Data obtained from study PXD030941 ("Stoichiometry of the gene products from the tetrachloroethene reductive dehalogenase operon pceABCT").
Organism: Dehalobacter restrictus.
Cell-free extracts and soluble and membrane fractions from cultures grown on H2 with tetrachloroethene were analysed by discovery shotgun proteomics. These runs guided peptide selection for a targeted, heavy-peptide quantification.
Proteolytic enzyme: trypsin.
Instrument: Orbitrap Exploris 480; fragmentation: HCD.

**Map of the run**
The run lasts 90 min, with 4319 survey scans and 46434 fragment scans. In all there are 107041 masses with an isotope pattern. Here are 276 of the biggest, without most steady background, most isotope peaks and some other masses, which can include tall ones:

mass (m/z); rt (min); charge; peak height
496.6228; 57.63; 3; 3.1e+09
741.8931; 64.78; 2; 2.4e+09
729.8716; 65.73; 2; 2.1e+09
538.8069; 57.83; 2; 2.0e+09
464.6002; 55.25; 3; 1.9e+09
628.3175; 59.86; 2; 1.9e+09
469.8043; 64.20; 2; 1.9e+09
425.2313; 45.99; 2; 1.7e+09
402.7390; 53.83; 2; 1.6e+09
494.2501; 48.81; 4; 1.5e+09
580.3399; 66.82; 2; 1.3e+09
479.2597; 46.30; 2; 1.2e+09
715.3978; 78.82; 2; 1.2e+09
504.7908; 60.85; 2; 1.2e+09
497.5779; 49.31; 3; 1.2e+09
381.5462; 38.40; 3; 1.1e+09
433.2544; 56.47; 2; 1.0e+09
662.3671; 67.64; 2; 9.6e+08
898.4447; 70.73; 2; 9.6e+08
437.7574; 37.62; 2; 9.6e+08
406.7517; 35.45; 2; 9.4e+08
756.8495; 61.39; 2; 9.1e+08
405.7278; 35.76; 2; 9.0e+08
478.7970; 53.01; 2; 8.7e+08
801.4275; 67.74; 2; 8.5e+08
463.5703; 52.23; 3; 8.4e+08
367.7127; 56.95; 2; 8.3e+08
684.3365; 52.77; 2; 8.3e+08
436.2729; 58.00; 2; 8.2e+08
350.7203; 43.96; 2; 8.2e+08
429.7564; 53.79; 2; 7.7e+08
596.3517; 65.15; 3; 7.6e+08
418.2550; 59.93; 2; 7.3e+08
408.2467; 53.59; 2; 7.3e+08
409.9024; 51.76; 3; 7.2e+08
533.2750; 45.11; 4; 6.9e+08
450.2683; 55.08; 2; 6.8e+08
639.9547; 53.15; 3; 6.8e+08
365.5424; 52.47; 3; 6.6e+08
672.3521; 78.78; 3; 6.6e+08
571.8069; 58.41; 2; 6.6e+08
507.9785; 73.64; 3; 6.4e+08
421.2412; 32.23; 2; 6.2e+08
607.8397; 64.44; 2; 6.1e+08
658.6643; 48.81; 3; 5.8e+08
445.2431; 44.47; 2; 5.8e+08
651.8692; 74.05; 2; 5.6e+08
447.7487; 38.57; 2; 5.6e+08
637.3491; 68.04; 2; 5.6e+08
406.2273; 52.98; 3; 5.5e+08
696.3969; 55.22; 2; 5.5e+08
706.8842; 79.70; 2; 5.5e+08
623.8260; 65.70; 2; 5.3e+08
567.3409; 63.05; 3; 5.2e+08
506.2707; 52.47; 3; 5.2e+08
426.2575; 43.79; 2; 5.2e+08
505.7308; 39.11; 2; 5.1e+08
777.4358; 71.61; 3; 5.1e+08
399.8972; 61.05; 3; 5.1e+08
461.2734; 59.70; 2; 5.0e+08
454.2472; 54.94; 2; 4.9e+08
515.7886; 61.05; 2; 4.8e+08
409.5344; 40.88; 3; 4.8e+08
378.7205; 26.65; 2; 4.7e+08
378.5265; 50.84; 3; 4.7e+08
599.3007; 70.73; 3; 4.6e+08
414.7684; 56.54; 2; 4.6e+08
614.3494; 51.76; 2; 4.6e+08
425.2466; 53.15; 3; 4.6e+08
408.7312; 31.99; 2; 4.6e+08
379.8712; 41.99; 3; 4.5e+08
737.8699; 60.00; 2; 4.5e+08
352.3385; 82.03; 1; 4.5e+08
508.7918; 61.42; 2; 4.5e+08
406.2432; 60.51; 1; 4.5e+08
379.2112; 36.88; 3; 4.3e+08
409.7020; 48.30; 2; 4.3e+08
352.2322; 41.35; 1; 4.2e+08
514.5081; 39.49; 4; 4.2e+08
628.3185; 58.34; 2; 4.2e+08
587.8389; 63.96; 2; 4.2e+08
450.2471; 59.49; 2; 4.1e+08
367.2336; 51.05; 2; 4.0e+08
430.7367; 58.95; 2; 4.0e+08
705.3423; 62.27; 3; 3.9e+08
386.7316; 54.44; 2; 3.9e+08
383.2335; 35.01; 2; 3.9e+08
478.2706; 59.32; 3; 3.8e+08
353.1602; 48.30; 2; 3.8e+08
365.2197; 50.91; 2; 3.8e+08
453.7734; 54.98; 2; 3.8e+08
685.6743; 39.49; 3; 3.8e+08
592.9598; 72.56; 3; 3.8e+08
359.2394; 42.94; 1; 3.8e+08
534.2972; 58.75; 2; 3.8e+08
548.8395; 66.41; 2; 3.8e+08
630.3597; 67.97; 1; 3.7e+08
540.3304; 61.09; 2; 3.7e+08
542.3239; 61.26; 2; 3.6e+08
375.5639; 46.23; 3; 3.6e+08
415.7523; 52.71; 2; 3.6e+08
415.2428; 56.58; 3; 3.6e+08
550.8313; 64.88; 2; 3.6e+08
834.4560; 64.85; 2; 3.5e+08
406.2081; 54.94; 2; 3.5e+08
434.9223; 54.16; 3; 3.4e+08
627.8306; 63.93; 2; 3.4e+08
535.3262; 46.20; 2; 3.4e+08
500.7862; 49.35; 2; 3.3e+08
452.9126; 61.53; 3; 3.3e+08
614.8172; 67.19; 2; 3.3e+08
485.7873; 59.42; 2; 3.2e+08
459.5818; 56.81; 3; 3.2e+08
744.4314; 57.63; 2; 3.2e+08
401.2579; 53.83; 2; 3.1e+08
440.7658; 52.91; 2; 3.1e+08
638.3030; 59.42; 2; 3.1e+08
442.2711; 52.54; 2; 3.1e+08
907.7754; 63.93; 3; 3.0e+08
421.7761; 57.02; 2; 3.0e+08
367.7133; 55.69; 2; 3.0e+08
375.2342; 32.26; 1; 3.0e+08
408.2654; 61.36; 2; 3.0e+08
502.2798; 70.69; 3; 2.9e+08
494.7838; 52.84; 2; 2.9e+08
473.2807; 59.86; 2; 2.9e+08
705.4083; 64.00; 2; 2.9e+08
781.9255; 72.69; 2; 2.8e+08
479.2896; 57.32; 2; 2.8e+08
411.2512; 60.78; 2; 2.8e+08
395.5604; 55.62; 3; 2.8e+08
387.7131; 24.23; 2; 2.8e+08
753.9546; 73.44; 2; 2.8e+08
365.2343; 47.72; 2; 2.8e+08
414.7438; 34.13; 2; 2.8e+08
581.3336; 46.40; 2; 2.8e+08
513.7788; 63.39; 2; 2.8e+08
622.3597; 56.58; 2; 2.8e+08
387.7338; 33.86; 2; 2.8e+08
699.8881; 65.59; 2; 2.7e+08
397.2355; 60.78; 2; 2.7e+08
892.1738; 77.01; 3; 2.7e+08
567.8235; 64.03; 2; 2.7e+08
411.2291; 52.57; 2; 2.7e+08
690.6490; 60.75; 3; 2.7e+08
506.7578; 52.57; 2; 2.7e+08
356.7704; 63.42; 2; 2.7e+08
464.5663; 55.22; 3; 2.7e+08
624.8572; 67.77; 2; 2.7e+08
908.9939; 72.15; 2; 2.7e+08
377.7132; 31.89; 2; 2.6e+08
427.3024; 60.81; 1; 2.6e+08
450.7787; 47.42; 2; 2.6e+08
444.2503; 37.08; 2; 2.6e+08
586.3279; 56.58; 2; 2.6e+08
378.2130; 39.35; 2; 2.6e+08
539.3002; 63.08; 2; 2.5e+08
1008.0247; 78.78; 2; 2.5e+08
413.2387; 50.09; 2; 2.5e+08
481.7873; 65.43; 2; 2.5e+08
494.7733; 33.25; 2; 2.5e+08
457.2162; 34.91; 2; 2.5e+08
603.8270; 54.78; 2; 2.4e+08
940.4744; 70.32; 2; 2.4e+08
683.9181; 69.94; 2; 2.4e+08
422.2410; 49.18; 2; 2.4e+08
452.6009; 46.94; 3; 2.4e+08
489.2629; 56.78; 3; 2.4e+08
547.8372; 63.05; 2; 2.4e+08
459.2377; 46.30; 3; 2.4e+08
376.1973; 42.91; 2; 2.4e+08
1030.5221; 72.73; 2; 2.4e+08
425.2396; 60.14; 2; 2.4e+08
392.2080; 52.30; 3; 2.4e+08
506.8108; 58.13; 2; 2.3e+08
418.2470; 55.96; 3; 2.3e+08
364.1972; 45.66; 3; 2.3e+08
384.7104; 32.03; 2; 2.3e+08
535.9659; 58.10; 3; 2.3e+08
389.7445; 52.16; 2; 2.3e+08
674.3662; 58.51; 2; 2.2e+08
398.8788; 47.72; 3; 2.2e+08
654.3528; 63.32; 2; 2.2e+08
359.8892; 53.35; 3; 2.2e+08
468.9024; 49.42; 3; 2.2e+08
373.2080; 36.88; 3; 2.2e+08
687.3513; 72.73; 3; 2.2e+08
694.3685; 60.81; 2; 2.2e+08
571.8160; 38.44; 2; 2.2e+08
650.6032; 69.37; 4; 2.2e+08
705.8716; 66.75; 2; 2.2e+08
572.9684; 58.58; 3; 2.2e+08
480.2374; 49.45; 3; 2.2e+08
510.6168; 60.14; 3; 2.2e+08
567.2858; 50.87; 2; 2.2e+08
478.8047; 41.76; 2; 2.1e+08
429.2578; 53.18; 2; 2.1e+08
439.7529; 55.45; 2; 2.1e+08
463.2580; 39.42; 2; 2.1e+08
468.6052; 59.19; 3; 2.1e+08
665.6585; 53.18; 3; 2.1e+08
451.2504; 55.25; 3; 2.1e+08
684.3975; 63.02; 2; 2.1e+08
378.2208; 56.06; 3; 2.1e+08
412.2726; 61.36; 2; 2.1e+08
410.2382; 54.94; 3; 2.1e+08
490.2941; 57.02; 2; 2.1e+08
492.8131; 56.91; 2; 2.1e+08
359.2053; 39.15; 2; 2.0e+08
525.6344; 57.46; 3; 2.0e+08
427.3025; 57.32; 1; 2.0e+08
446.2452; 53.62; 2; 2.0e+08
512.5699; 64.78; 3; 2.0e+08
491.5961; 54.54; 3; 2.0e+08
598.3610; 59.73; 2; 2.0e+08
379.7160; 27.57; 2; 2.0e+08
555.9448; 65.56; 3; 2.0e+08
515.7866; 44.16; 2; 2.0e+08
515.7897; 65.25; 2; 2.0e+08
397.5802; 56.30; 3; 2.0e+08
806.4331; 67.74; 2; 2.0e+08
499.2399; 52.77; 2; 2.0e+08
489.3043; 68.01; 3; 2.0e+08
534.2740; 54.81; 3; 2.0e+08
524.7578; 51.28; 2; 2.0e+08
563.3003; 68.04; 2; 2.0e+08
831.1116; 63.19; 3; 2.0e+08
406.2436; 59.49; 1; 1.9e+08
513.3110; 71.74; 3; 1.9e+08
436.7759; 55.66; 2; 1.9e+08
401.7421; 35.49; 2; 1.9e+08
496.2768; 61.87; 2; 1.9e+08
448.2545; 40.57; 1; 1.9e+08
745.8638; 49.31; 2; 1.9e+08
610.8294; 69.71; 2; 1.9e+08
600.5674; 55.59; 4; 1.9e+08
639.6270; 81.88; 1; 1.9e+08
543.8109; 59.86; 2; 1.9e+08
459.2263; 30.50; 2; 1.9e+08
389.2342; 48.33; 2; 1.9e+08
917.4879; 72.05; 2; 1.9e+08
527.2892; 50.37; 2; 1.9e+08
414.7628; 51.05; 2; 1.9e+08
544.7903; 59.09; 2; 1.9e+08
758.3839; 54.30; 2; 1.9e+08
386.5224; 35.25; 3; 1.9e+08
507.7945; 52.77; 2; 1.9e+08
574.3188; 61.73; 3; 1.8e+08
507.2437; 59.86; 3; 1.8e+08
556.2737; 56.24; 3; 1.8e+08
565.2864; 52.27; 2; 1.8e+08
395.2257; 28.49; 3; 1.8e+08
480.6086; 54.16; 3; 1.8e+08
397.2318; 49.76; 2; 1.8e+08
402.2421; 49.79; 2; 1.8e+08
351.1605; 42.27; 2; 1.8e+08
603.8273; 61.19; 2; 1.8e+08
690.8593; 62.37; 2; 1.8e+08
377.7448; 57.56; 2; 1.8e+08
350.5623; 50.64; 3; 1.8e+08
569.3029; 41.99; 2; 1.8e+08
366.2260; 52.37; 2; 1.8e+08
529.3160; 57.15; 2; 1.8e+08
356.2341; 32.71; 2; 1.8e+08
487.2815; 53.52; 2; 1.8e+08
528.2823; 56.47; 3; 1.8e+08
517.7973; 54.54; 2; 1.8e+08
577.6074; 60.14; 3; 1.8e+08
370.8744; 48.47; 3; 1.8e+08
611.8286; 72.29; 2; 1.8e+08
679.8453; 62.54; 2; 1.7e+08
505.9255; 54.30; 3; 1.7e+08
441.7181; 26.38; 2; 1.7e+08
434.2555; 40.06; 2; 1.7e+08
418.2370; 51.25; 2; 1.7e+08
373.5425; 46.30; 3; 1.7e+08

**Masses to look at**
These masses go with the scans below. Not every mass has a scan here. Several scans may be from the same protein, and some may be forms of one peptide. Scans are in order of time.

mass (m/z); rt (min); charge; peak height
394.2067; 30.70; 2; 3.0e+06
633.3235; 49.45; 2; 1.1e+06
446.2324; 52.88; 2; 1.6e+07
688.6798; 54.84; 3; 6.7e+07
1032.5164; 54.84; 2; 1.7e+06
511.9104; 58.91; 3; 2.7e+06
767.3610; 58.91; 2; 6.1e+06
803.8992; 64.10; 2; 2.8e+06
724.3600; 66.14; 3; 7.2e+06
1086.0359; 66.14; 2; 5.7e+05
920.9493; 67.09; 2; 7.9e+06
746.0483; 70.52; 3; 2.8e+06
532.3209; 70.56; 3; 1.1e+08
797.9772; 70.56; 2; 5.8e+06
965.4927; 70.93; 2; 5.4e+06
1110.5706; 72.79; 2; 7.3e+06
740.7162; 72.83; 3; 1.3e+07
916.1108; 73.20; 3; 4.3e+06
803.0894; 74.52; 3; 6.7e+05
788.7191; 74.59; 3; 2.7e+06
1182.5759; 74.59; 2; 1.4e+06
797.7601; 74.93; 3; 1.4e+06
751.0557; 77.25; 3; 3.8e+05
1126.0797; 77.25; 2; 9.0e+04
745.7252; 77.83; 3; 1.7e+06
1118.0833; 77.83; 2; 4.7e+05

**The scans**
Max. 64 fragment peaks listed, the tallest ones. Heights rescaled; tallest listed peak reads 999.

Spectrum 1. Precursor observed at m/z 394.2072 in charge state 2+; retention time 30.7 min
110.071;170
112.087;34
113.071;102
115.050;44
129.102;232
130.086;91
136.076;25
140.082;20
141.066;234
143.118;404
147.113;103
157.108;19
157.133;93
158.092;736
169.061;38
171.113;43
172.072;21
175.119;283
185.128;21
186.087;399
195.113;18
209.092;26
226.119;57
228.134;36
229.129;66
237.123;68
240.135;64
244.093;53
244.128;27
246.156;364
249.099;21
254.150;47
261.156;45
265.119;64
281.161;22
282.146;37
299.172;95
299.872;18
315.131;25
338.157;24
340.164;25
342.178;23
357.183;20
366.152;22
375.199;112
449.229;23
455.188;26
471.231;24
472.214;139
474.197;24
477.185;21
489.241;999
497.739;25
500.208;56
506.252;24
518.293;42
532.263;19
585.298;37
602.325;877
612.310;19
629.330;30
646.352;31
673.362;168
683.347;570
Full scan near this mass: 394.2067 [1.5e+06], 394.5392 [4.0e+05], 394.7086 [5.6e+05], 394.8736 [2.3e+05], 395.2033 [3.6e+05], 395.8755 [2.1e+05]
Best hit: NAINEAR, probability 99%
Source protein: 3-methyl-2-oxobutanoate dehydrogenase subunit VorB (vorB, A0A857DJL7)
Matched peaks:
489.241 y4
602.325 y5
158.092 a2
186.087 b2
246.156 y2
175.119 y1
673.362 y6
472.214 y4-17
375.199 y3
299.172 b3
157.133 AI-28 internal
229.129 y2-17
244.093 NE internal
169.061 b2-17
585.298 y5-17
282.146 b3-17
228.134 IN internal
112.087 imm R-17
315.131 NEA internal
471.231 y4-18
281.161 b3-18
185.128 AI internal
157.108 y1-18

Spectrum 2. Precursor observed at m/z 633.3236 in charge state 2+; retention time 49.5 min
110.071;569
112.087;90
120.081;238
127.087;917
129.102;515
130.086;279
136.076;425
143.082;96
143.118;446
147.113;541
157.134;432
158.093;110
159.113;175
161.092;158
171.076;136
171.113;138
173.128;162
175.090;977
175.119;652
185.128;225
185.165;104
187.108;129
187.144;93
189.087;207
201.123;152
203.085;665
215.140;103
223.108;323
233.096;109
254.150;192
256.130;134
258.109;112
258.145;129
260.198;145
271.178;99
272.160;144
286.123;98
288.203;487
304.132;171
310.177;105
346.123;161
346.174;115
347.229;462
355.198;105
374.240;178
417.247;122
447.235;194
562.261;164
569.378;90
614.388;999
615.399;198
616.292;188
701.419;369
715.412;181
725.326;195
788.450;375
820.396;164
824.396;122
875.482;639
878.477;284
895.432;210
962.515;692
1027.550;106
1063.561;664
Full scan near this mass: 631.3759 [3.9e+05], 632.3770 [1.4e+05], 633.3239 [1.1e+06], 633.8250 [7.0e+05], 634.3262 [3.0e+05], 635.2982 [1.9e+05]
Best hit: AMTSSSSPGISLK, probability 99%
Source protein: 3-methyl-2-oxobutanoate dehydrogenase subunit VorB (vorB, A0A857DJL7)
Matched peaks:
614.388 y6
175.090 a2
962.515 y10
203.085 b2
1063.561 y11
875.482 y9
147.113 y1
129.102 y1-18
347.229 y3
788.450 y8
701.419 y7
130.086 y1-17
304.132 b3
260.198 y2
258.145 GIS internal
355.198 SPGI internal
286.123 b3-18

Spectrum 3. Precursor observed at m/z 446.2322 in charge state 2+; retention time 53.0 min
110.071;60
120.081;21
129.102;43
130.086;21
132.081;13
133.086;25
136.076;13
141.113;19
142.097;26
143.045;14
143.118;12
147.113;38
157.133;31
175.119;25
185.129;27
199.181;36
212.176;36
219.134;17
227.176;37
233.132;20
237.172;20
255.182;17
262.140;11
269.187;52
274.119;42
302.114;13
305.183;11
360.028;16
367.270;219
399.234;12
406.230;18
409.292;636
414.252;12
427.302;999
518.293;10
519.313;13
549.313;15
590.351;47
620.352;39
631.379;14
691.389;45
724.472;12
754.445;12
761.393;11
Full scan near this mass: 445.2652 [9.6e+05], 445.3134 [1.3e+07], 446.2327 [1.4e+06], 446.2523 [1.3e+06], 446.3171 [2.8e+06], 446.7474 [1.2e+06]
Best hit: DWALTGTK, probability 90%
Source protein: 3-methyl-2-oxobutanoate dehydrogenase subunit VorB (vorB, A0A857DJL7)
Matched peaks:
590.351 y6
129.102 y1-18
274.119 a2
147.113 y1
130.086 y1-17
406.230 y4
519.313 y5
302.114 b2
305.183 y3

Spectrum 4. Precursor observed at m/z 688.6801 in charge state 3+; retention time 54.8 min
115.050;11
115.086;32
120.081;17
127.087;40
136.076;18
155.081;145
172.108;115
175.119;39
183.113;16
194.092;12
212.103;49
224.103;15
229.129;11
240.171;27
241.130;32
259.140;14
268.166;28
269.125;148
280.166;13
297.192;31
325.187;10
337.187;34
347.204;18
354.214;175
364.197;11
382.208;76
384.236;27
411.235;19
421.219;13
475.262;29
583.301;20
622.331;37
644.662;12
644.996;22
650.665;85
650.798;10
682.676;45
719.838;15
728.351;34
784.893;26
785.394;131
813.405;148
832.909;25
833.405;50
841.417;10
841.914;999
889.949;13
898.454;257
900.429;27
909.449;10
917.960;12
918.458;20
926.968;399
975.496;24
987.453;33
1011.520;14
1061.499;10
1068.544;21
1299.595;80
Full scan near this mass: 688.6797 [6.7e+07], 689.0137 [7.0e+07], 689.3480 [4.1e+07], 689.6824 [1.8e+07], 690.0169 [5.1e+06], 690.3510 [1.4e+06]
Best hit: GGPGLGGIRPSQSDYFQATR, probability 99%
Source protein: 3-methyl-2-oxobutanoate dehydrogenase subunit VorB (vorB, A0A857DJL7)
Matched peaks:
841.914 y15(2+)
926.968 y17(2+)
898.454 y16(2+)
354.214 a5
269.125 b4
813.405 y14(2+)
155.081 GP internal
785.394 y6
650.665 y18(3+)
1299.595 y11
382.208 b5
833.405 y15-17(2+)
212.103 b3
682.676 precursor-18(3+)
127.087 GP-28 internal
175.119 y1
622.331 y5
728.351 y12(2+)
987.453 y8
241.130 a4
475.262 y4
268.166 PGL internal
384.236 GGIR internal
900.429 y7
784.893 y13(2+)
832.909 y15-18(2+)
975.496 y18(2+)
918.458 y17-17(2+)
136.076 imm Y
347.204 y3
120.081 imm F
719.838 y12-17(2+)
259.140 y2-17
421.219 b6-18
889.949 y16-17(2+)
194.092 b3-18
917.960 y17-18(2+)
115.050 b2
229.129 y4-18(2+)
364.197 b5-18
325.187 GPGL internal

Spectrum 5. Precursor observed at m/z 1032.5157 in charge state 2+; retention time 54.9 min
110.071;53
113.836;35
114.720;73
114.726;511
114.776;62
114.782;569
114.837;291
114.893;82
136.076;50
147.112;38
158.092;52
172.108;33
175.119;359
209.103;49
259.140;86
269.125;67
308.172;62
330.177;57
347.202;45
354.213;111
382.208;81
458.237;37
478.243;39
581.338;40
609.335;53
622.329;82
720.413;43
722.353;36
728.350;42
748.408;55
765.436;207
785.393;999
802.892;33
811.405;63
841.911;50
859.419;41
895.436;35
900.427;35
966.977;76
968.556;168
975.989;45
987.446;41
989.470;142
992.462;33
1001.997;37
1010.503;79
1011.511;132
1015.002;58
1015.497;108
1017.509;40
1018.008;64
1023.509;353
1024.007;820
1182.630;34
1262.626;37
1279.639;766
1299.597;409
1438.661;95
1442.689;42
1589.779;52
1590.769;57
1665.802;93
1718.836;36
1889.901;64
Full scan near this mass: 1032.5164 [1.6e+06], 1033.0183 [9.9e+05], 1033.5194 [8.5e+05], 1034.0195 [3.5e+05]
Same neutral mass as scan 4, in a different charge state and at about the same time. Shared peaks include scan 4's y3, y5, y6, y7, y8, y11, y12(2+) and y15(2+).
Best hit: GGPGLGGIRPSQSDYFQATR, probability 99%
Source protein: 3-methyl-2-oxobutanoate dehydrogenase subunit VorB (vorB, A0A857DJL7)
Matched peaks:
785.393 y6
1024.007 precursor-17(2+)
1279.639 b14
1299.597 y11
175.119 y1
1023.509 precursor-18(2+)
765.436 b9
354.213 a5
1438.661 y12-17
1665.802 y15-17
259.140 y2-17
622.329 y5
382.208 b5
966.977 y18-17(2+)
269.125 b4
1889.901 b19
330.177 y3-17
748.408 b9-17
609.335 b8
1589.779 b16
158.092 y1-17
841.911 y15(2+)
136.076 imm Y
347.202 y3
728.350 y12(2+)
1442.689 b15
987.446 y8
859.419 b17(2+)
581.338 a8
478.243 b7-18
1262.626 b14-17
458.237 y4-17
900.427 y7

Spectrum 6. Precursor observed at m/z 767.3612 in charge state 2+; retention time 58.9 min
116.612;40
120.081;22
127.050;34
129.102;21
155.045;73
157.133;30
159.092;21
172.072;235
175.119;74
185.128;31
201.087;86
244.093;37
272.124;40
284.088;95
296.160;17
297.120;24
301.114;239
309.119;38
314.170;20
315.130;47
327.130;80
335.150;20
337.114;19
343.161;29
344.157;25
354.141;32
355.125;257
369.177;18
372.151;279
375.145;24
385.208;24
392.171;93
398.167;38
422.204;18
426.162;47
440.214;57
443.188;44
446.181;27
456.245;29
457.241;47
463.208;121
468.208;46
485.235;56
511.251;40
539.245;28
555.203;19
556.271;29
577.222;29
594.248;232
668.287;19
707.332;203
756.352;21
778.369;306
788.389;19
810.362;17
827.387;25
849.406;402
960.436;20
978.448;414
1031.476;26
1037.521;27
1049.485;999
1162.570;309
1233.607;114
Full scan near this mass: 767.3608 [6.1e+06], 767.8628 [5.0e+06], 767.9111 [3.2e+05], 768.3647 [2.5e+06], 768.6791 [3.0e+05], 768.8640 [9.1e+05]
Best hit: GNEAIAEAAIMAGC(cam)R, probability 99%
Source protein: 3-methyl-2-oxobutanoate dehydrogenase subunit VorB (vorB, A0A857DJL7)
Matched peaks:
1049.485 y10
978.448 y9
849.406 y8
1162.570 y11
778.369 y7
372.151 b4
355.125 b4-17
301.114 b3
172.072 b2
594.248 y5
707.332 y6
463.208 y4
1233.607 y12
284.088 b3-17
392.171 y3
201.087 EA internal
175.119 y1
155.045 b2-17
485.235 b5
315.130 NEA internal
457.241 a5
468.208 b5-17
272.124 AEA internal
244.093 NE internal
354.141 b4-18
185.128 AI internal
157.133 AI-28 internal
343.161 AEAA internal
556.271 b6
577.222 y5-17
539.245 b6-17
446.181 y4-17
1031.476 y10-18
827.387 b9
344.157 a4
375.145 y3-17
385.208 EAIA internal
297.120 NEA-18 internal
756.352 b8
960.436 y9-18
314.170 EAI internal
335.150 y2
668.287 b7-17
296.160 EAI-18 internal
810.362 b9-17

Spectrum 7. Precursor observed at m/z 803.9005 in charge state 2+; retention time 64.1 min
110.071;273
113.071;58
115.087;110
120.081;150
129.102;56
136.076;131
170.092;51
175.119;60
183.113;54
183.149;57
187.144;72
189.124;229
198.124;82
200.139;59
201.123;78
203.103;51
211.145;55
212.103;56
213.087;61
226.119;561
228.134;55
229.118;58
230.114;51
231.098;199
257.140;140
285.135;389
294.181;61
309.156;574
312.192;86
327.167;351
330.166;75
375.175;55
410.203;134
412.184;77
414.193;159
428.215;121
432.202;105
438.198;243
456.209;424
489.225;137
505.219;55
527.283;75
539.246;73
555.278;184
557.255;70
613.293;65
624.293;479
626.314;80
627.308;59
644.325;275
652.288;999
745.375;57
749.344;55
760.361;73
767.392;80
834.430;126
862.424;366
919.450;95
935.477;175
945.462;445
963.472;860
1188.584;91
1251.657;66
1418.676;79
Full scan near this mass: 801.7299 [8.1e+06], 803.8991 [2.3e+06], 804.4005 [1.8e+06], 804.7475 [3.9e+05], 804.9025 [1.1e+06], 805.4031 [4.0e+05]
Best hit: HFFGYPITPQTEVA, probability 99%
Source protein: 3-methyl-2-oxobutanoate dehydrogenase subunit VorB (vorB, A0A857DJL7)
Matched peaks:
652.288 b5
963.472 b8
309.156 TPQ-18 internal
226.119 PQ internal
624.293 a5
945.462 b8-18
456.209 PQTE internal
285.135 b2
862.424 b7
327.167 TPQ internal
644.325 y6
110.071 imm H
189.124 y2
231.098 TE internal
555.278 PQTEV internal
935.477 a8
414.193 b3-18
120.081 imm F
257.140 a2
489.225 b4
136.076 imm Y
834.430 a7
428.215 TPQT internal
432.202 b3
1188.584 b10
312.192 PIT internal
198.124 PQ-28 internal
626.314 y6-18
1418.676 b12
201.123 EV-28 internal
330.166 TEV internal
213.087 TE-18 internal
294.181 PIT-18 internal
229.118 EV internal
745.375 y7
183.149 PI-28 internal
212.103 QT-18 internal
211.145 PI internal
749.344 b6
230.114 QT internal
203.103 TE-28 internal

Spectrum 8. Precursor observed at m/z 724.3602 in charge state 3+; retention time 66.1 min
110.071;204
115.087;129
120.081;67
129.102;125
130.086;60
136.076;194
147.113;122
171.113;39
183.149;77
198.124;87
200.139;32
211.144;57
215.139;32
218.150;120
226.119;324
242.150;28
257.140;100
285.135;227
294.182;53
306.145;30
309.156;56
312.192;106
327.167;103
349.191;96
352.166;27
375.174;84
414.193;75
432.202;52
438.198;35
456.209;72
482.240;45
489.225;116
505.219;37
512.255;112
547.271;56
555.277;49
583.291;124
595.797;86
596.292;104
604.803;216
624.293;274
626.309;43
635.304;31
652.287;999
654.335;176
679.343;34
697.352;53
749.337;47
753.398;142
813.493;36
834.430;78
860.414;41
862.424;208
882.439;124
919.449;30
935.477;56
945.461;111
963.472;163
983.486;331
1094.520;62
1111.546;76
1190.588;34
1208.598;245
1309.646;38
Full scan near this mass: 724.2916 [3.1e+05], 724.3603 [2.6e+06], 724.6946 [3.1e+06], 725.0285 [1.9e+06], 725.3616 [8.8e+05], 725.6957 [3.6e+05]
Against scan 7, the neutral mass is about 564.27 Da heavier. Shared peaks include scan 7's b2, b3, b4, b5, b6, b7 and b8. Shifted by that mass: that scan's y2 to 753.398 (y7 here), y6 to 1208.598 (y11 here), y7 to 1309.646 (y12 here).
Best hit: HFFGYPITPQTEVAAYMAK, probability 99%
Source protein: 3-methyl-2-oxobutanoate dehydrogenase subunit VorB (vorB, A0A857DJL7)
Matched peaks:
652.287 b5
983.486 y9
226.119 PQ internal
624.293 a5
1208.598 y11
285.135 b2
604.803 y11(2+)
862.424 b7
110.071 imm H
136.076 imm Y
963.472 b8
753.398 y7
129.102 y1-18
583.291 y5
882.439 y8
147.113 y1
218.150 y2
489.225 b4
512.255 y4
945.461 b8-18
312.192 PIT internal
596.292 y11-17(2+)
327.167 TPQ internal
257.140 a2
349.191 y3
198.124 PQ-28 internal
595.797 y11-18(2+)
375.174 b6(2+)
834.430 a7
183.149 PI-28 internal
1111.546 y10
414.193 b3-18
456.209 PQTE internal
120.081 imm F
1094.520 y10-17
130.086 y1-17
211.144 PI internal
935.477 a8
309.156 TPQ-18 internal
547.271 y10-18(2+)
294.182 PIT-18 internal
432.202 b3
555.277 PQTEV internal
749.337 b6
482.240 b8(2+)
171.113 VA internal
1309.646 y12
1190.588 y11-18
215.139 IT internal
200.139 y2-18
306.145 AAY internal
242.150 VAA internal
352.166 FFG internal

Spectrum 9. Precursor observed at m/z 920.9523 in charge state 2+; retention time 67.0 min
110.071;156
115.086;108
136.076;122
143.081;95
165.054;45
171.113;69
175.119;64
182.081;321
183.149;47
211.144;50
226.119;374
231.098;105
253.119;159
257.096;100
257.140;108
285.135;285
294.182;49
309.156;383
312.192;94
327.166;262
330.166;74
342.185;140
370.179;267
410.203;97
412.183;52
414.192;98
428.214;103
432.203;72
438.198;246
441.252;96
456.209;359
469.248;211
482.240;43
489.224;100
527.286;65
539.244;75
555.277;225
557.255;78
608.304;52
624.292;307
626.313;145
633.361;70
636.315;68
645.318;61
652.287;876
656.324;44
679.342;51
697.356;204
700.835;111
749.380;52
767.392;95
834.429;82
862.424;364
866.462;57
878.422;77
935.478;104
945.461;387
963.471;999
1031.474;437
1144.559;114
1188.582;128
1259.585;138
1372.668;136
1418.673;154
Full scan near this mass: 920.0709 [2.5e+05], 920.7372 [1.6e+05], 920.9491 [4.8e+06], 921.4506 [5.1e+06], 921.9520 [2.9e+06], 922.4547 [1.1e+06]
Relative to scan 7, the neutral mass is about 234.10 Da heavier. Shared peaks include that scan's b2, b3, b4, b5, b7, b8, b10 and b12. Moved by the same mass: scan 7's y6 to 878.422 (y8 here).
Best hit: HFFGYPITPQTEVAAY, probability 99%
Source protein: 3-methyl-2-oxobutanoate dehydrogenase subunit VorB (vorB, A0A857DJL7)
Matched peaks:
963.471 b8
652.287 b5
945.461 b8-18
309.156 TPQ-18 internal
226.119 PQ internal
862.424 b7
456.209 PQTE internal
182.081 y1
624.292 a5
285.135 b2
327.166 TPQ internal
555.277 PQTEV internal
253.119 y2
110.071 imm H
1418.673 b12
626.313 PQTEVA internal
1188.582 b10
136.076 imm Y
700.835 b12-18(2+)
115.086 AA-28 internal
257.140 a2
231.098 TE internal
935.478 a8
428.214 TPQT internal
489.224 b4
414.192 b3-18
143.081 AA internal
312.192 PIT internal
834.429 a7
878.422 y8
330.166 TEV internal
432.203 b3
171.113 VA internal
636.315 b11-18(2+)
645.318 b11(2+)
211.144 PI internal
294.182 PIT-18 internal
183.149 PI-28 internal
482.240 b8(2+)

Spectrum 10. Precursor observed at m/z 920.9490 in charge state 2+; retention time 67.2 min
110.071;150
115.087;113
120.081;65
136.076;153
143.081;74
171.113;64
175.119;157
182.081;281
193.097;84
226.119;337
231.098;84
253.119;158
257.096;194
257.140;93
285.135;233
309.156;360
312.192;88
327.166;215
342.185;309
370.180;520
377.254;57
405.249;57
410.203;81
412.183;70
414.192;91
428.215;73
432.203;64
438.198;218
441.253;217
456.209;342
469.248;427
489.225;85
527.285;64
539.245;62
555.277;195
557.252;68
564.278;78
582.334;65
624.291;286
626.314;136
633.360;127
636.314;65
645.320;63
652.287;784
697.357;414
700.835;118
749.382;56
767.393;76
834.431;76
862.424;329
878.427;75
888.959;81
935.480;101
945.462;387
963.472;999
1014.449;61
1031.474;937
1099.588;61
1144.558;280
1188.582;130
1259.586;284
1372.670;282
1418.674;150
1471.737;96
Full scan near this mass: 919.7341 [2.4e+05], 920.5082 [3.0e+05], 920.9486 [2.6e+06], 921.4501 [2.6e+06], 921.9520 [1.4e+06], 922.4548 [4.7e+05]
Same precursor as scan 9 and at about the same time. Recurring here: that scan's b7, b8, b10, b11(2+), b12, y1, y2 and y8.
Best hit: HFFGYPITPQTEVAAY, probability 99%
Source protein: 3-methyl-2-oxobutanoate dehydrogenase subunit VorB (vorB, A0A857DJL7)
Matched peaks:
963.472 b8
652.287 b5
945.462 b8-18
309.156 TPQ-18 internal
456.209 PQTE internal
862.424 b7
624.291 a5
182.081 y1
285.135 b2
327.166 TPQ internal
555.277 PQTEV internal
253.119 y2
136.076 imm Y
1418.674 b12
110.071 imm H
626.314 PQTEVA internal
1188.582 b10
700.835 b12-18(2+)
935.480 a8
257.140 a2
414.192 b3-18
312.192 PIT internal
489.225 b4
834.431 a7
878.427 y8
428.215 TPQT internal
636.314 b11-18(2+)
120.081 imm F
432.203 b3
645.320 b11(2+)

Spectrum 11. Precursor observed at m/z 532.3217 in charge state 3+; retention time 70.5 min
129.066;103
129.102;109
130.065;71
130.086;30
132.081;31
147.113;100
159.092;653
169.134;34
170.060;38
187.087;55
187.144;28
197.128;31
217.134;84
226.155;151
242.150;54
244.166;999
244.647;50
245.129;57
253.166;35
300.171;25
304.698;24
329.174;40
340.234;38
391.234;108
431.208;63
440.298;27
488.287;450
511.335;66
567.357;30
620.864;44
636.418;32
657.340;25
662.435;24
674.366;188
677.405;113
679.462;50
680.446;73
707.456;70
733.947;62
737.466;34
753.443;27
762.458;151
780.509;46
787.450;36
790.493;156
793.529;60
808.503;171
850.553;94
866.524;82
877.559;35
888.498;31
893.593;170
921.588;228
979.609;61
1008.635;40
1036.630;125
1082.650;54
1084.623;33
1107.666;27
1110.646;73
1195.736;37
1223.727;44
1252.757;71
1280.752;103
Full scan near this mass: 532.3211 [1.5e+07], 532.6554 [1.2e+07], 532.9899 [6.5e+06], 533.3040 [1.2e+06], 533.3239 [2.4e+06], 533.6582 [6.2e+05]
Best hit: AGLIRPVTLWPFPK, probability 99%
Source protein: 3-methyl-2-oxobutanoate dehydrogenase subunit VorB (vorB, A0A857DJL7)
Matched peaks:
244.166 y2
159.092 imm W
488.287 y4
921.588 b9
674.366 y5
808.503 b8
893.593 a9
790.493 b8-18
226.155 y2-18
762.458 y13(2+)
677.405 y11(2+)
129.102 y1-18
391.234 y3
129.066 b2
147.113 y1
217.134 PF-28 internal
707.456 b7
511.335 b5
431.208 WPF internal
733.947 y12(2+)
245.129 PF internal
242.150 b3
679.462 a7
244.647 y4(2+)
780.509 a8
620.864 y10(2+)
329.174 y5-17(2+)
787.450 y6
169.134 PV-28 internal
1084.623 y9
888.498 y7
197.128 PV internal
130.086 y1-17
440.298 GLIR internal
1107.666 b10
300.171 LW internal
657.340 y5-17
304.698 b6(2+)

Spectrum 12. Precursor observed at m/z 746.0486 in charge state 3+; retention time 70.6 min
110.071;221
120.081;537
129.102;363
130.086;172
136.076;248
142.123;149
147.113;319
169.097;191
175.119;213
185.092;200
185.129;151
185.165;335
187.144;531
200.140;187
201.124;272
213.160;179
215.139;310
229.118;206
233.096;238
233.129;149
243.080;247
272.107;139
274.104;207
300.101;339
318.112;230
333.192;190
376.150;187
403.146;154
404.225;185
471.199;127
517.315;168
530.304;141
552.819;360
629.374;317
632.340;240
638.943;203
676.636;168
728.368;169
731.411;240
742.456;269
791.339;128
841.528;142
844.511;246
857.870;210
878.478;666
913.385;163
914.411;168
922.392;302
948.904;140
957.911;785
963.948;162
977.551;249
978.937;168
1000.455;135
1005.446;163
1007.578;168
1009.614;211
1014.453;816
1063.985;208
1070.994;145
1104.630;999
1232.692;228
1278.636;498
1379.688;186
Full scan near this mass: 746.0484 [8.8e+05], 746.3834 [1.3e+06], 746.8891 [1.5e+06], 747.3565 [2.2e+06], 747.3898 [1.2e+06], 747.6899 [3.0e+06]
Best hit: SEGLSYM(ox)AGSDLPAVLVNIQR, probability 90%
Source protein: 3-methyl-2-oxobutanoate dehydrogenase subunit VorB (vorB, A0A857DJL7)
Matched peaks:
629.374 y5
742.456 y6
136.076 imm Y
175.119 y1
1009.614 y9
274.104 b3
841.528 y7
530.304 y4
Another precursor seems to contribute: ITGDEVFVDIAWK (2+), giving y1 147.113, b2 215.139, y2 333.192, y4 517.315, y5 632.340, y6 731.411, y7 878.478, y8 977.551, y11 1278.636, y12 1379.688

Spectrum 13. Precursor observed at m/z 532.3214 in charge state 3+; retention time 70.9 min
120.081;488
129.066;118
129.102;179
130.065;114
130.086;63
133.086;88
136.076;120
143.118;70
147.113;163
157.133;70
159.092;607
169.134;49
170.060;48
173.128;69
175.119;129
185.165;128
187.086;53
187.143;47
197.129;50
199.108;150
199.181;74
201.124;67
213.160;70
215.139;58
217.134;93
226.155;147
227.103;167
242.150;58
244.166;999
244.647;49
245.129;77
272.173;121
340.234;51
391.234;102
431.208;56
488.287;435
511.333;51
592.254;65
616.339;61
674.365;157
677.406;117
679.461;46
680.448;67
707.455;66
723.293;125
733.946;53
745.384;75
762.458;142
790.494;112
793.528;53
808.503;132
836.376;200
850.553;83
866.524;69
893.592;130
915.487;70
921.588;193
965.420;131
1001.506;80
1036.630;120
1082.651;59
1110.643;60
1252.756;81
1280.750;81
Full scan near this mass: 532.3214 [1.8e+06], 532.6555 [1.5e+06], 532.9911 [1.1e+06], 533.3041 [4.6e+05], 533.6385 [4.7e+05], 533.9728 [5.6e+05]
Same precursor as scan 11 and at about the same time. Recurring here: that scan's y2, y3, y4, y4(2+), y5, y11(2+), y12(2+) and y13(2+).
Best hit: AGLIRPVTLWPFPK, probability 99%
Source protein: 3-methyl-2-oxobutanoate dehydrogenase subunit VorB (vorB, A0A857DJL7)
Matched peaks:
244.166 y2
159.092 imm W
120.081 imm F
488.287 y4
921.588 b9
129.102 y1-18
147.113 y1
674.365 y5
226.155 y2-18
762.458 y13(2+)
808.503 b8
893.592 a9
129.066 b2
677.406 y11(2+)
790.494 b8-18
391.234 y3
217.134 PF-28 internal
245.129 PF internal
173.128 VT-28 internal
201.124 VT internal
707.455 b7
130.086 y1-17
242.150 b3
215.139 TL internal
431.208 WPF internal
733.946 y12(2+)
511.333 b5
197.129 PV internal
244.647 y4(2+)
169.134 PV-28 internal
187.143 TL-28 internal
679.461 a7

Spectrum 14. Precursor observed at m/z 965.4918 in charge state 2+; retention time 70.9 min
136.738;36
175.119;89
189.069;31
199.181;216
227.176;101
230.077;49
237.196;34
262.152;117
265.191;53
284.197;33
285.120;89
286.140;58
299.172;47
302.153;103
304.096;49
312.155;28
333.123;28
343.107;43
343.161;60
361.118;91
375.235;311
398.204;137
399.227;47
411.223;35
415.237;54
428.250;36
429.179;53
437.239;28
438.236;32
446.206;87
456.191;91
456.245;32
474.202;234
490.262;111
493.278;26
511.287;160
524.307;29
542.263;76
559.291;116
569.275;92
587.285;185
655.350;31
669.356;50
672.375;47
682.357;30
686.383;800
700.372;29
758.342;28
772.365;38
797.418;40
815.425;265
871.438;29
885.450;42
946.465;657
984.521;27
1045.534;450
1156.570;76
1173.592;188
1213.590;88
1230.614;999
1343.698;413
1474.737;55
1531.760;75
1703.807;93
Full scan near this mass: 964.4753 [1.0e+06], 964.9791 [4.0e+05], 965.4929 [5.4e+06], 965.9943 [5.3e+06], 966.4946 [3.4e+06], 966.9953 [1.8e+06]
Best hit: ILGDGMLGQVMEPVDISR, probability 99%
Source protein: 3-methyl-2-oxobutanoate dehydrogenase subunit VorB (vorB, A0A857DJL7)
Matched peaks:
1230.614 y11
686.383 y6
946.465 y8
1045.534 y9
1343.698 y12
375.235 y3
815.425 y7
199.181 a2
1173.592 y10
587.285 b6
262.152 y2
559.291 a6
490.262 y4
302.153 GML internal
227.176 b2
1703.807 y16
569.275 b6-18
361.118 GDGM internal
175.119 y1
1213.590 y11-17
1156.570 y10-17
1531.760 y14
343.161 LGDG internal
286.140 LGD internal
1474.737 y13
669.356 y6-17
304.096 DGM internal
230.077 GDG internal
399.227 b4
299.172 LGQ internal
672.375 a7
885.450 b9
797.418 y7-18
428.250 a5
284.197 b3
438.236 b5-18
456.245 b5
189.069 GM internal
682.357 b7-18
700.372 b7
312.155 PVD internal
984.521 b10

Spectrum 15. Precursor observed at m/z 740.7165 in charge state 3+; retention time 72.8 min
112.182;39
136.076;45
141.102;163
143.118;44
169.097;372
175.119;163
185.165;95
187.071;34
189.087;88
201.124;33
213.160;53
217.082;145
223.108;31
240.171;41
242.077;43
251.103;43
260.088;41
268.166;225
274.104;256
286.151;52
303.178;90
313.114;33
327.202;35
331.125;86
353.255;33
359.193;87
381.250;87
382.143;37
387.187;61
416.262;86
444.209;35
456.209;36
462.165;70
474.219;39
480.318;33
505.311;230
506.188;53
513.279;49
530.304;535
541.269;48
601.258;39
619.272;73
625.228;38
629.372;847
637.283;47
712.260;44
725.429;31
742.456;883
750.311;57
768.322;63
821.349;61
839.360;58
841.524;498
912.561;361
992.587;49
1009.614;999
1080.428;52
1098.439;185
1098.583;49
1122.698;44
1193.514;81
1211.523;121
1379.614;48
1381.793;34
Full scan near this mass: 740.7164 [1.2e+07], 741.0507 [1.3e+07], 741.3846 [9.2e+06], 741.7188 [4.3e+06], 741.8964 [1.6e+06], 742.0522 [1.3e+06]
Compared with scan 12, the neutral mass is about 16.00 Da lighter. Recurring here: scan 12's b3, y1, y4, y5, y6, y7 and y9.
Best hit: SEGLSYMAGSDLPAVLVNIQR, probability 99%
Source protein: 3-methyl-2-oxobutanoate dehydrogenase subunit VorB (vorB, A0A857DJL7)
Matched peaks:
1009.614 y9
742.456 y6
629.372 y5
530.304 y4
841.524 y7
169.097 PA internal
912.561 y8
274.104 b3
505.311 y9(2+)
268.166 PAV internal
1098.439 b11
175.119 y1
141.102 PA-28 internal
217.082 b2
1211.523 b12
185.165 VL-28 internal
303.178 y2
189.087 a2
359.193 a4
381.250 LPAV internal
416.262 y3
331.125 AGSD internal
1193.514 b12-18
619.272 b6-18
768.322 b7
821.349 b8-18
387.187 b4
839.360 b8
750.311 b7-18
213.160 VL internal
1080.428 b11-18
286.151 y2-17
992.587 y9-17
513.279 y4-17
1379.614 b14
637.283 b6
136.076 imm Y
1122.698 y10
242.077 GSD-18 internal
251.103 SY internal
260.088 GSD internal
474.219 b5
382.143 SYM internal
456.209 b5-18
327.202 LVN internal
187.071 EG internal
201.124 LS internal
480.318 PAVLV internal
725.429 y6-17
223.108 SY-28 internal

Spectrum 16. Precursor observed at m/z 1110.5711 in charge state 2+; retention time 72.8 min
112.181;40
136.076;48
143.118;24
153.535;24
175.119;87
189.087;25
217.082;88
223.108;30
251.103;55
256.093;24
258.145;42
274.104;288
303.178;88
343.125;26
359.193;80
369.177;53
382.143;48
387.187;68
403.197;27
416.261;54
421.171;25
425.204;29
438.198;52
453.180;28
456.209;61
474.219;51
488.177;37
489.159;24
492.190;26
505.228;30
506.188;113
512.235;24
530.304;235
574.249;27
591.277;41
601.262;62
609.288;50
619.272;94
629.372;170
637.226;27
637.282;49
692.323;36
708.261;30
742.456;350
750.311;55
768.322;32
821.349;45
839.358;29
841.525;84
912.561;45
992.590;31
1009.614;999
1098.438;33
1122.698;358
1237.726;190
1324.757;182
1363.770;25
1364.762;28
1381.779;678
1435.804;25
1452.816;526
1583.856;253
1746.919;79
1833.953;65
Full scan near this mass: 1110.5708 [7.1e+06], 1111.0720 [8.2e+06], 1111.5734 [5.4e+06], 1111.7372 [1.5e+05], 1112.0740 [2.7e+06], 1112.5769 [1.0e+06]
The same neutral mass as scan 15, at another charge and at about the same time. Recurring here: that scan's y3, y4, y5, y6, y7, y8, y9 and y10.
Best hit: SEGLSYMAGSDLPAVLVNIQR, probability 99%
Source protein: 3-methyl-2-oxobutanoate dehydrogenase subunit VorB (vorB, A0A857DJL7)
Matched peaks:
1009.614 y9
1381.779 y13
1452.816 y14
1122.698 y10
742.456 y6
274.104 b3
1583.856 y15
530.304 y4
1237.726 y11
1324.757 y12
629.372 y5
619.272 b6-18
303.178 y2
217.082 b2
175.119 y1
841.525 y7
359.193 a4
1746.919 y16
387.187 b4
1833.953 y17
456.209 b5-18
750.311 b7-18
251.103 SY internal
416.261 y3
369.177 b4-18
474.219 b5
609.288 a6
637.282 b6
136.076 imm Y
382.143 SYM internal
912.561 y8
821.349 b8-18
258.145 GLS internal
1098.438 b11
768.322 b7
992.590 y9-17
223.108 SY-28 internal
839.358 b8
453.180 SYMA internal
1364.762 y13-17
1363.770 y13-18
189.087 a2
256.093 b3-18

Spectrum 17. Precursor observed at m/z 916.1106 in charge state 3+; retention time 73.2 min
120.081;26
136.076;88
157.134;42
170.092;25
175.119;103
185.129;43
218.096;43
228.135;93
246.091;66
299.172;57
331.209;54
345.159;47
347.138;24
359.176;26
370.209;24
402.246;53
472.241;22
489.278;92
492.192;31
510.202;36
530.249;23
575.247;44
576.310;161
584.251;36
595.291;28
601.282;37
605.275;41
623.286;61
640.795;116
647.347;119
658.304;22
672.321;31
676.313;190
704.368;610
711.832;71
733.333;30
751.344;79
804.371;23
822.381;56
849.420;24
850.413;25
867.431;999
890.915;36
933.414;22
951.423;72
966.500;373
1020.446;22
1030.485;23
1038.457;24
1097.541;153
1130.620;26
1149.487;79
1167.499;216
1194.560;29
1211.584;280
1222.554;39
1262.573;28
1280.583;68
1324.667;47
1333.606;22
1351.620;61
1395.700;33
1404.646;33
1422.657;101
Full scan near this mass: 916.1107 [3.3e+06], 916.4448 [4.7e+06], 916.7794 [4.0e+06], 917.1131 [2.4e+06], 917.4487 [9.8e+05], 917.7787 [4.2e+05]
Best hit: MGGTYLQAESEIAAINMVYGASSAGVR, probability 99%
Source protein: 3-methyl-2-oxobutanoate dehydrogenase subunit VorB (vorB, A0A857DJL7)
Matched peaks:
867.431 y9
704.368 y8
966.500 y10
1211.584 y12
1167.499 b11
576.310 y6
1097.541 y11
647.347 y7
175.119 y1
1422.657 b14
228.135 IN internal
489.278 y5
136.076 imm Y
1149.487 b11-18
751.344 b7
951.423 b9
1280.583 b12
246.091 b3
623.286 b6
1351.620 b13
299.172 AIN internal
822.381 b8
331.209 y3
402.246 y4
1324.667 y13
345.159 NMV internal
185.129 IA internal
218.096 a3
157.134 IA-28 internal
605.275 b6-18
510.202 b5
1404.646 b14-18
1395.700 y14
492.192 b5-18
733.333 b7-18
1194.560 y12-17
595.291 a6
1262.573 b12-18
359.176 INM internal
850.413 y9-17
849.420 y9-18
370.209 AAIN internal
347.138 b4
1038.457 b10
804.371 b8-18
1020.446 b10-18
933.414 b9-18
1333.606 b13-18

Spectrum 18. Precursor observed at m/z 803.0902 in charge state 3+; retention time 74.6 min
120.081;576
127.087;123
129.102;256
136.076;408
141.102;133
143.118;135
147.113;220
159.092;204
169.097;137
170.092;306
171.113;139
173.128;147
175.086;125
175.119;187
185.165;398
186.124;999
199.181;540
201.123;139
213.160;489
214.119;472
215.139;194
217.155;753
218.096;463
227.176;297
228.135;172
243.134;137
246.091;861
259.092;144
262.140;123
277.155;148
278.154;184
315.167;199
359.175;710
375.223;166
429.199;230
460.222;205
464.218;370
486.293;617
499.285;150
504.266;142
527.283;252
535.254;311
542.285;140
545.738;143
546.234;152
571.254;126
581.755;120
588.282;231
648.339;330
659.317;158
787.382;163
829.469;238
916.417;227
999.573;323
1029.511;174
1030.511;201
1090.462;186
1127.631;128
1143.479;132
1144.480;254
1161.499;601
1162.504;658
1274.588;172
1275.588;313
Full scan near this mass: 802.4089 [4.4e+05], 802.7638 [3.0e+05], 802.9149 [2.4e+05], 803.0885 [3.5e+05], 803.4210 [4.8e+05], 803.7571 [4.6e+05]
Best hit: NVINSLYLEAEELEM(ox)LNLKR, probability 60%
Source protein: 3-methyl-2-oxobutanoate dehydrogenase subunit VorB (vorB, A0A857DJL7), if the peptide is right
Matched peaks:
186.124 a2
214.119 b2
136.076 imm Y
1030.511 b9-17 isotope
175.119 y1
1029.511 b9-17

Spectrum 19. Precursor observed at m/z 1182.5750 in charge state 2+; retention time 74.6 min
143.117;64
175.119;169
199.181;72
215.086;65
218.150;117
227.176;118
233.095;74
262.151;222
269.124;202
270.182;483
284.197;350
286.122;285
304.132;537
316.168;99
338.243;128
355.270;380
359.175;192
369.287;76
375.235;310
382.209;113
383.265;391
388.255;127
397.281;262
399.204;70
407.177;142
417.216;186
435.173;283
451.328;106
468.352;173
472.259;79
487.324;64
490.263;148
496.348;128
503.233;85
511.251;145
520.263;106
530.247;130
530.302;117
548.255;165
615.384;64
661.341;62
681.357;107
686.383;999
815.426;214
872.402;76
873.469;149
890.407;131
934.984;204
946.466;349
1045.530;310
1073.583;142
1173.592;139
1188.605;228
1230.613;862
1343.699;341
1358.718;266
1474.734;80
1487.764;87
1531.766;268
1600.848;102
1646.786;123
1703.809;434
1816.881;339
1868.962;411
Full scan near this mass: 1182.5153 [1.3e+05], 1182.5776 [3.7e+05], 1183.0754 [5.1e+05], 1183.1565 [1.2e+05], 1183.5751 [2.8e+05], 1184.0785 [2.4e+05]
Against scan 14, this peptide measures about 434.17 Da heavier. Recurring here: that scan's y8, y9, y10, y11, y12, y13, y14 and y16. Moved by the same mass: scan 14's b2 to 661.341 (b6 here), b5 to 890.407 (b9 here).
Best hit: MTAMILGDGMLGQVMEPVDISR, probability 99%
Source protein: 3-methyl-2-oxobutanoate dehydrogenase subunit VorB (vorB, A0A857DJL7)
Matched peaks:
686.383 y6
1230.613 y11
304.132 b3
1703.809 y16
284.197 ILG internal
946.466 y8
1343.699 y12
1816.881 y17
375.235 y3
1045.530 y9
286.122 b3-18
435.173 b4
1531.766 y14
262.151 y2
815.426 y7
359.175 QVM internal
417.216 TAMI internal
175.119 y1
548.255 b5
490.263 y4
407.177 a4
1173.592 y10
890.407 b9
530.247 b5-18
1646.786 y15
227.176 IL internal
520.263 a5
316.168 AMI internal
1474.734 y13
872.402 b9-18
233.095 b2
199.181 IL-28 internal
215.086 b2-18
661.341 b6

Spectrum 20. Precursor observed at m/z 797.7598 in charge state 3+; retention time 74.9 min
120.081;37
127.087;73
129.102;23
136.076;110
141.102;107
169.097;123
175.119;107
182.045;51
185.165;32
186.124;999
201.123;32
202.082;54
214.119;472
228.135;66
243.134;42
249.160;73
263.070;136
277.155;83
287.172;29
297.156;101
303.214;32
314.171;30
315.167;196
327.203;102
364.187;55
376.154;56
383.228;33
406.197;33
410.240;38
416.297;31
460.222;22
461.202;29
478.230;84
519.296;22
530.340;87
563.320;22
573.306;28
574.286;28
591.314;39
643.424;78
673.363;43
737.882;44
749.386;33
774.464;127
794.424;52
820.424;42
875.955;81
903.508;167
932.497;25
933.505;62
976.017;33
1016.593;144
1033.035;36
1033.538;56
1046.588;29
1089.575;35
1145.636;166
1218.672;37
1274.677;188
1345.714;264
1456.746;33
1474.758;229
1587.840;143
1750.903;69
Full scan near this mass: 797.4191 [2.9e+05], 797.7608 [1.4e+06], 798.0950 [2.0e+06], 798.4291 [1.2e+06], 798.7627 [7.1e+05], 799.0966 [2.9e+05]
Best hit: NVINSLYLEAEELEMLNLKR, probability 99%
Source protein: 3-methyl-2-oxobutanoate dehydrogenase subunit VorB (vorB, A0A857DJL7)
Matched peaks:
186.124 a2
214.119 b2
1345.714 y11
1474.758 y12
315.167 INS internal
1274.677 y10
903.508 y7
1145.636 y9
1016.593 y8
1587.840 y13
774.464 y6
136.076 imm Y
175.119 y1
327.203 b3
297.156 INS-18 internal
530.340 y4
478.230 NSLY internal
277.155 LY internal
875.955 y14(2+)
643.424 y5
249.160 LY-28 internal
1750.903 y14
228.135 IN internal
1033.538 y17(2+) isotope
364.187 SLY internal
202.082 NS internal
794.424 y13(2+)
737.882 y12(2+)
673.363 y11(2+)
243.134 LE internal
1033.035 y17(2+)
1089.575 y18(2+)
406.197 YLE internal
976.017 y16(2+)
1456.746 y12-18
201.123 SL internal
303.214 y2
416.297 y3
314.171 LEA internal
932.497 y15(2+)

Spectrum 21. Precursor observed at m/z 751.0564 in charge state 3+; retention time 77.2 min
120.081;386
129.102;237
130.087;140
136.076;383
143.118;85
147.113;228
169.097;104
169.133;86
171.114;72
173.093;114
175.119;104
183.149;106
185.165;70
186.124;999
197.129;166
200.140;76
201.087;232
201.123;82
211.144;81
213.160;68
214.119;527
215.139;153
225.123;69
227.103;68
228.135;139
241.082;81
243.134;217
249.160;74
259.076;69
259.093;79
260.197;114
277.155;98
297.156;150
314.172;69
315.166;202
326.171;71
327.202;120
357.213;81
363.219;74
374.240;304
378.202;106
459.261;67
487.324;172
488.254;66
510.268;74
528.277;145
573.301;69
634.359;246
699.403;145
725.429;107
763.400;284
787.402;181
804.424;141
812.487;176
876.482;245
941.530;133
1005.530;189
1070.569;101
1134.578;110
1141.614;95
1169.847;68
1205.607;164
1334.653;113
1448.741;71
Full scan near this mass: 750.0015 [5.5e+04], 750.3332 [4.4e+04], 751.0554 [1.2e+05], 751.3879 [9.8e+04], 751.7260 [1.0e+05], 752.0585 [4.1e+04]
Against scan 20, the neutral mass is about 140.11 Da lighter. Recurring here: that scan's b2 and b3. Shifted by that mass: that scan's y6 to 634.359 (y5 here), y7 to 763.400 (y6 here), y8 to 876.482 (y7 here), y9 to 1005.530 (y8 here), y10 to 1134.578 (y9 here).
Best hit: NVINSLYLEAEELEM(ox)LNLK, probability 99%
Source protein: 3-methyl-2-oxobutanoate dehydrogenase subunit VorB (vorB, A0A857DJL7)
Matched peaks:
186.124 a2
214.119 b2
136.076 imm Y
374.240 y3
763.400 y6
634.359 y5
876.482 y7
129.102 y1-18
201.087 EA internal
147.113 y1
243.134 LE internal
315.166 INS internal
1005.530 y8
787.402 b7-17
812.487 y7-64
487.324 y4
1205.607 y10
215.139 LE-28 internal
297.156 INS-18 internal
528.277 b5
699.403 y6-64
804.424 b7
130.087 y1-17
228.135 IN internal
941.530 y8-64
327.202 b3
260.197 y2
173.093 EA-28 internal
1334.653 y11
1134.578 y9
1070.569 y9-64
277.155 LY internal
1141.614 y10-64
201.123 SL internal
241.082 EE-18 internal
357.213 y3-17
259.093 EE internal
200.140 IN-28 internal
249.160 LY-28 internal
510.268 b5-18
185.165 VI-28 internal
314.172 LEA internal
225.123 LE-18 internal
213.160 VI internal
488.254 M(ox)LNL internal

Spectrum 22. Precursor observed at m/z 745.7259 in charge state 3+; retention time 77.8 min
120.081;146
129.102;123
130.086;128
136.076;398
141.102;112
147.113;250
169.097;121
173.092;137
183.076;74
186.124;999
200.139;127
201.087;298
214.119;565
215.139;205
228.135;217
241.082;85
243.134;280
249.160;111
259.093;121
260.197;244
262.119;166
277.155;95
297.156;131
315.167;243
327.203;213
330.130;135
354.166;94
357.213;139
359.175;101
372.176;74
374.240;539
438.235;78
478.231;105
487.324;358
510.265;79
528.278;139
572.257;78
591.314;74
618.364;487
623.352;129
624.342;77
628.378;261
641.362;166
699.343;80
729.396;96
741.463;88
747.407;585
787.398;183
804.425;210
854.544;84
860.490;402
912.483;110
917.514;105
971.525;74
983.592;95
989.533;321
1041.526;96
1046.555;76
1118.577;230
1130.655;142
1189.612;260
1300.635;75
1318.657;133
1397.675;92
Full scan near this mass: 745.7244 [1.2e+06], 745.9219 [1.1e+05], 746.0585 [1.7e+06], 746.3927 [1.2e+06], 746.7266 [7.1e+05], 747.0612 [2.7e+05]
Against scan 21, the neutral mass is about 15.99 Da lighter. Shared peaks include scan 21's b2, b3, b5, b7, y1, y2, y3 and y4. Moved by the same mass: scan 21's y5 to 618.364, y6 to 747.407, y7 to 860.490, y8 to 989.533, y9 to 1118.577.
Best hit: NVINSLYLEAEELEMLNLK, probability 99%
Source protein: 3-methyl-2-oxobutanoate dehydrogenase subunit VorB (vorB, A0A857DJL7)
Matched peaks:
186.124 a2
747.407 y6
214.119 b2
374.240 y3
618.364 y5
860.490 y7
136.076 imm Y
487.324 y4
989.533 y8
201.087 EA internal
243.134 LE internal
1189.612 y10
147.113 y1
260.197 y2
315.167 INS internal
1118.577 y9
228.135 IN internal
327.203 b3
804.425 b7
215.139 LE-28 internal
787.398 b7-17
641.362 b6
528.278 b5
357.213 y3-17
173.092 EA-28 internal
330.130 EAE internal
1318.657 y11
297.156 INS-18 internal
623.352 b6-18
130.086 y1-17
200.139 IN-28 internal
129.102 y1-18
259.093 EE internal
249.160 LY-28 internal
478.231 NSLY internal
917.514 b8
359.175 MLN internal
729.396 y6-18
277.155 LY internal
354.166 EEL-18 internal
241.082 EE-18 internal
510.265 b5-18
1046.555 b9
1300.635 y11-18
183.076 EA-18 internal
372.176 EEL internal
971.525 y8-18

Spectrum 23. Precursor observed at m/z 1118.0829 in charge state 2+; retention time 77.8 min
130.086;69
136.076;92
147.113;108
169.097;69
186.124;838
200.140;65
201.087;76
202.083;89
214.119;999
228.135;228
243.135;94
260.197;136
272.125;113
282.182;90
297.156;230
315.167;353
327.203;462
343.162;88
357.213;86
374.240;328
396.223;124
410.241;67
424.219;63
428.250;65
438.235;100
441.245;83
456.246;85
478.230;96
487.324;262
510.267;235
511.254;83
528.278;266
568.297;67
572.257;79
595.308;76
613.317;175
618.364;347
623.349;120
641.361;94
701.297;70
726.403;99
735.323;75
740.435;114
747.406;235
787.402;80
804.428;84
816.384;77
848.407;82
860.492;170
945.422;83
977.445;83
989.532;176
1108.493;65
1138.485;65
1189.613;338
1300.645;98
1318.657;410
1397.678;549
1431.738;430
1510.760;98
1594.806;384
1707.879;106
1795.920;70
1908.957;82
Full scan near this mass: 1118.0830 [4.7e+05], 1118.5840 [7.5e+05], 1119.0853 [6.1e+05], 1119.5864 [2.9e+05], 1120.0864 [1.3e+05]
The same neutral mass as scan 22, at another charge and at about the same time. The peaks in common include that scan's y3, y4, y5, y6, y7, y8, y10 and y11.
Best hit: NVINSLYLEAEELEMLNLK, probability 99%
Source protein: 3-methyl-2-oxobutanoate dehydrogenase subunit VorB (vorB, A0A857DJL7)
Matched peaks:
214.119 b2
186.124 a2
327.203 b3
1431.738 y12
1318.657 y11
1594.806 y13
315.167 INS internal
618.364 y5
1189.613 y10
374.240 y3
528.278 b5
487.324 y4
510.267 b5-18
747.406 y6
297.156 INS-18 internal
228.135 IN internal
989.532 y8
860.492 y7
260.197 y2
623.349 b6-18
147.113 y1
1707.879 y14
1300.645 y11-18
478.230 NSLY internal
641.361 b6
243.135 LE internal
136.076 imm Y
202.083 NS internal
357.213 y3-17
804.428 b7
441.245 b4
511.254 b5-17
1908.957 y16
787.402 b7-17
201.087 EA internal
595.308 y10(2+)
130.086 y1-17
200.140 IN-28 internal
428.250 INSL internal
424.219 b4-17

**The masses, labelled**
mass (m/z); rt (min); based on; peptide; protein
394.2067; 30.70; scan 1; NAINEAR; vorB
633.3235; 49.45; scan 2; AMTSSSSPGISLK; vorB
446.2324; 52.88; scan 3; DWALTGTK; vorB
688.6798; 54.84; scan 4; GGPGLGGIRPSQSDYFQATR; vorB
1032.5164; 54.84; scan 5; GGPGLGGIRPSQSDYFQATR; vorB
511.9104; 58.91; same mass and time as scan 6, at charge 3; GNEAIAEAAIMAGC(cam)R; vorB
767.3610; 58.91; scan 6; GNEAIAEAAIMAGC(cam)R; vorB
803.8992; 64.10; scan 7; HFFGYPITPQTEVA; vorB
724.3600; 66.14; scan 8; HFFGYPITPQTEVAAYMAK; vorB
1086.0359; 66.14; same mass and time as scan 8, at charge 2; HFFGYPITPQTEVAAYMAK; vorB
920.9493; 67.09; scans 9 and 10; HFFGYPITPQTEVAAY; vorB
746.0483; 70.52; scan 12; SEGLSYM(ox)AGSDLPAVLVNIQR; vorB
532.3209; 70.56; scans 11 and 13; AGLIRPVTLWPFPK; vorB
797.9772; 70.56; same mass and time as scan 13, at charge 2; AGLIRPVTLWPFPK; vorB
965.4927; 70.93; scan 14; ILGDGMLGQVMEPVDISR; vorB
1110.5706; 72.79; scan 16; SEGLSYMAGSDLPAVLVNIQR; vorB
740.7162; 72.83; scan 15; SEGLSYMAGSDLPAVLVNIQR; vorB
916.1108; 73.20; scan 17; MGGTYLQAESEIAAINMVYGASSAGVR; vorB
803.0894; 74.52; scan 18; NVINSLYLEAEELEM(ox)LNLKR (uncertain); vorB, if the peptide is right
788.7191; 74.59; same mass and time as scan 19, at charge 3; MTAMILGDGMLGQVMEPVDISR; vorB
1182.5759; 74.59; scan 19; MTAMILGDGMLGQVMEPVDISR; vorB
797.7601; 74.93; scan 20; NVINSLYLEAEELEMLNLKR; vorB
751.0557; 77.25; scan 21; NVINSLYLEAEELEM(ox)LNLK; vorB
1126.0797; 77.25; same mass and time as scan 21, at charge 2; NVINSLYLEAEELEM(ox)LNLK; vorB
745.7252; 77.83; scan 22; NVINSLYLEAEELEMLNLK; vorB
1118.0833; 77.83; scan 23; NVINSLYLEAEELEMLNLK; vorB

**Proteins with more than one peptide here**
- Scans 1, 2, 3, 4, 5, 6, 7, 8, 9, 10, 11, 12, 13, 14, 15, 16, 17, 19, 20, 21, 22 and 23: 15 peptides of 3-methyl-2-oxobutanoate dehydrogenase subunit VorB (vorB, A0A857DJL7). These scans cover residues 9-42, 47-127, 163-184, 194-201, 207-226, 263-269 and 275-288 of its 354 residues. Scan 18 may belong here too.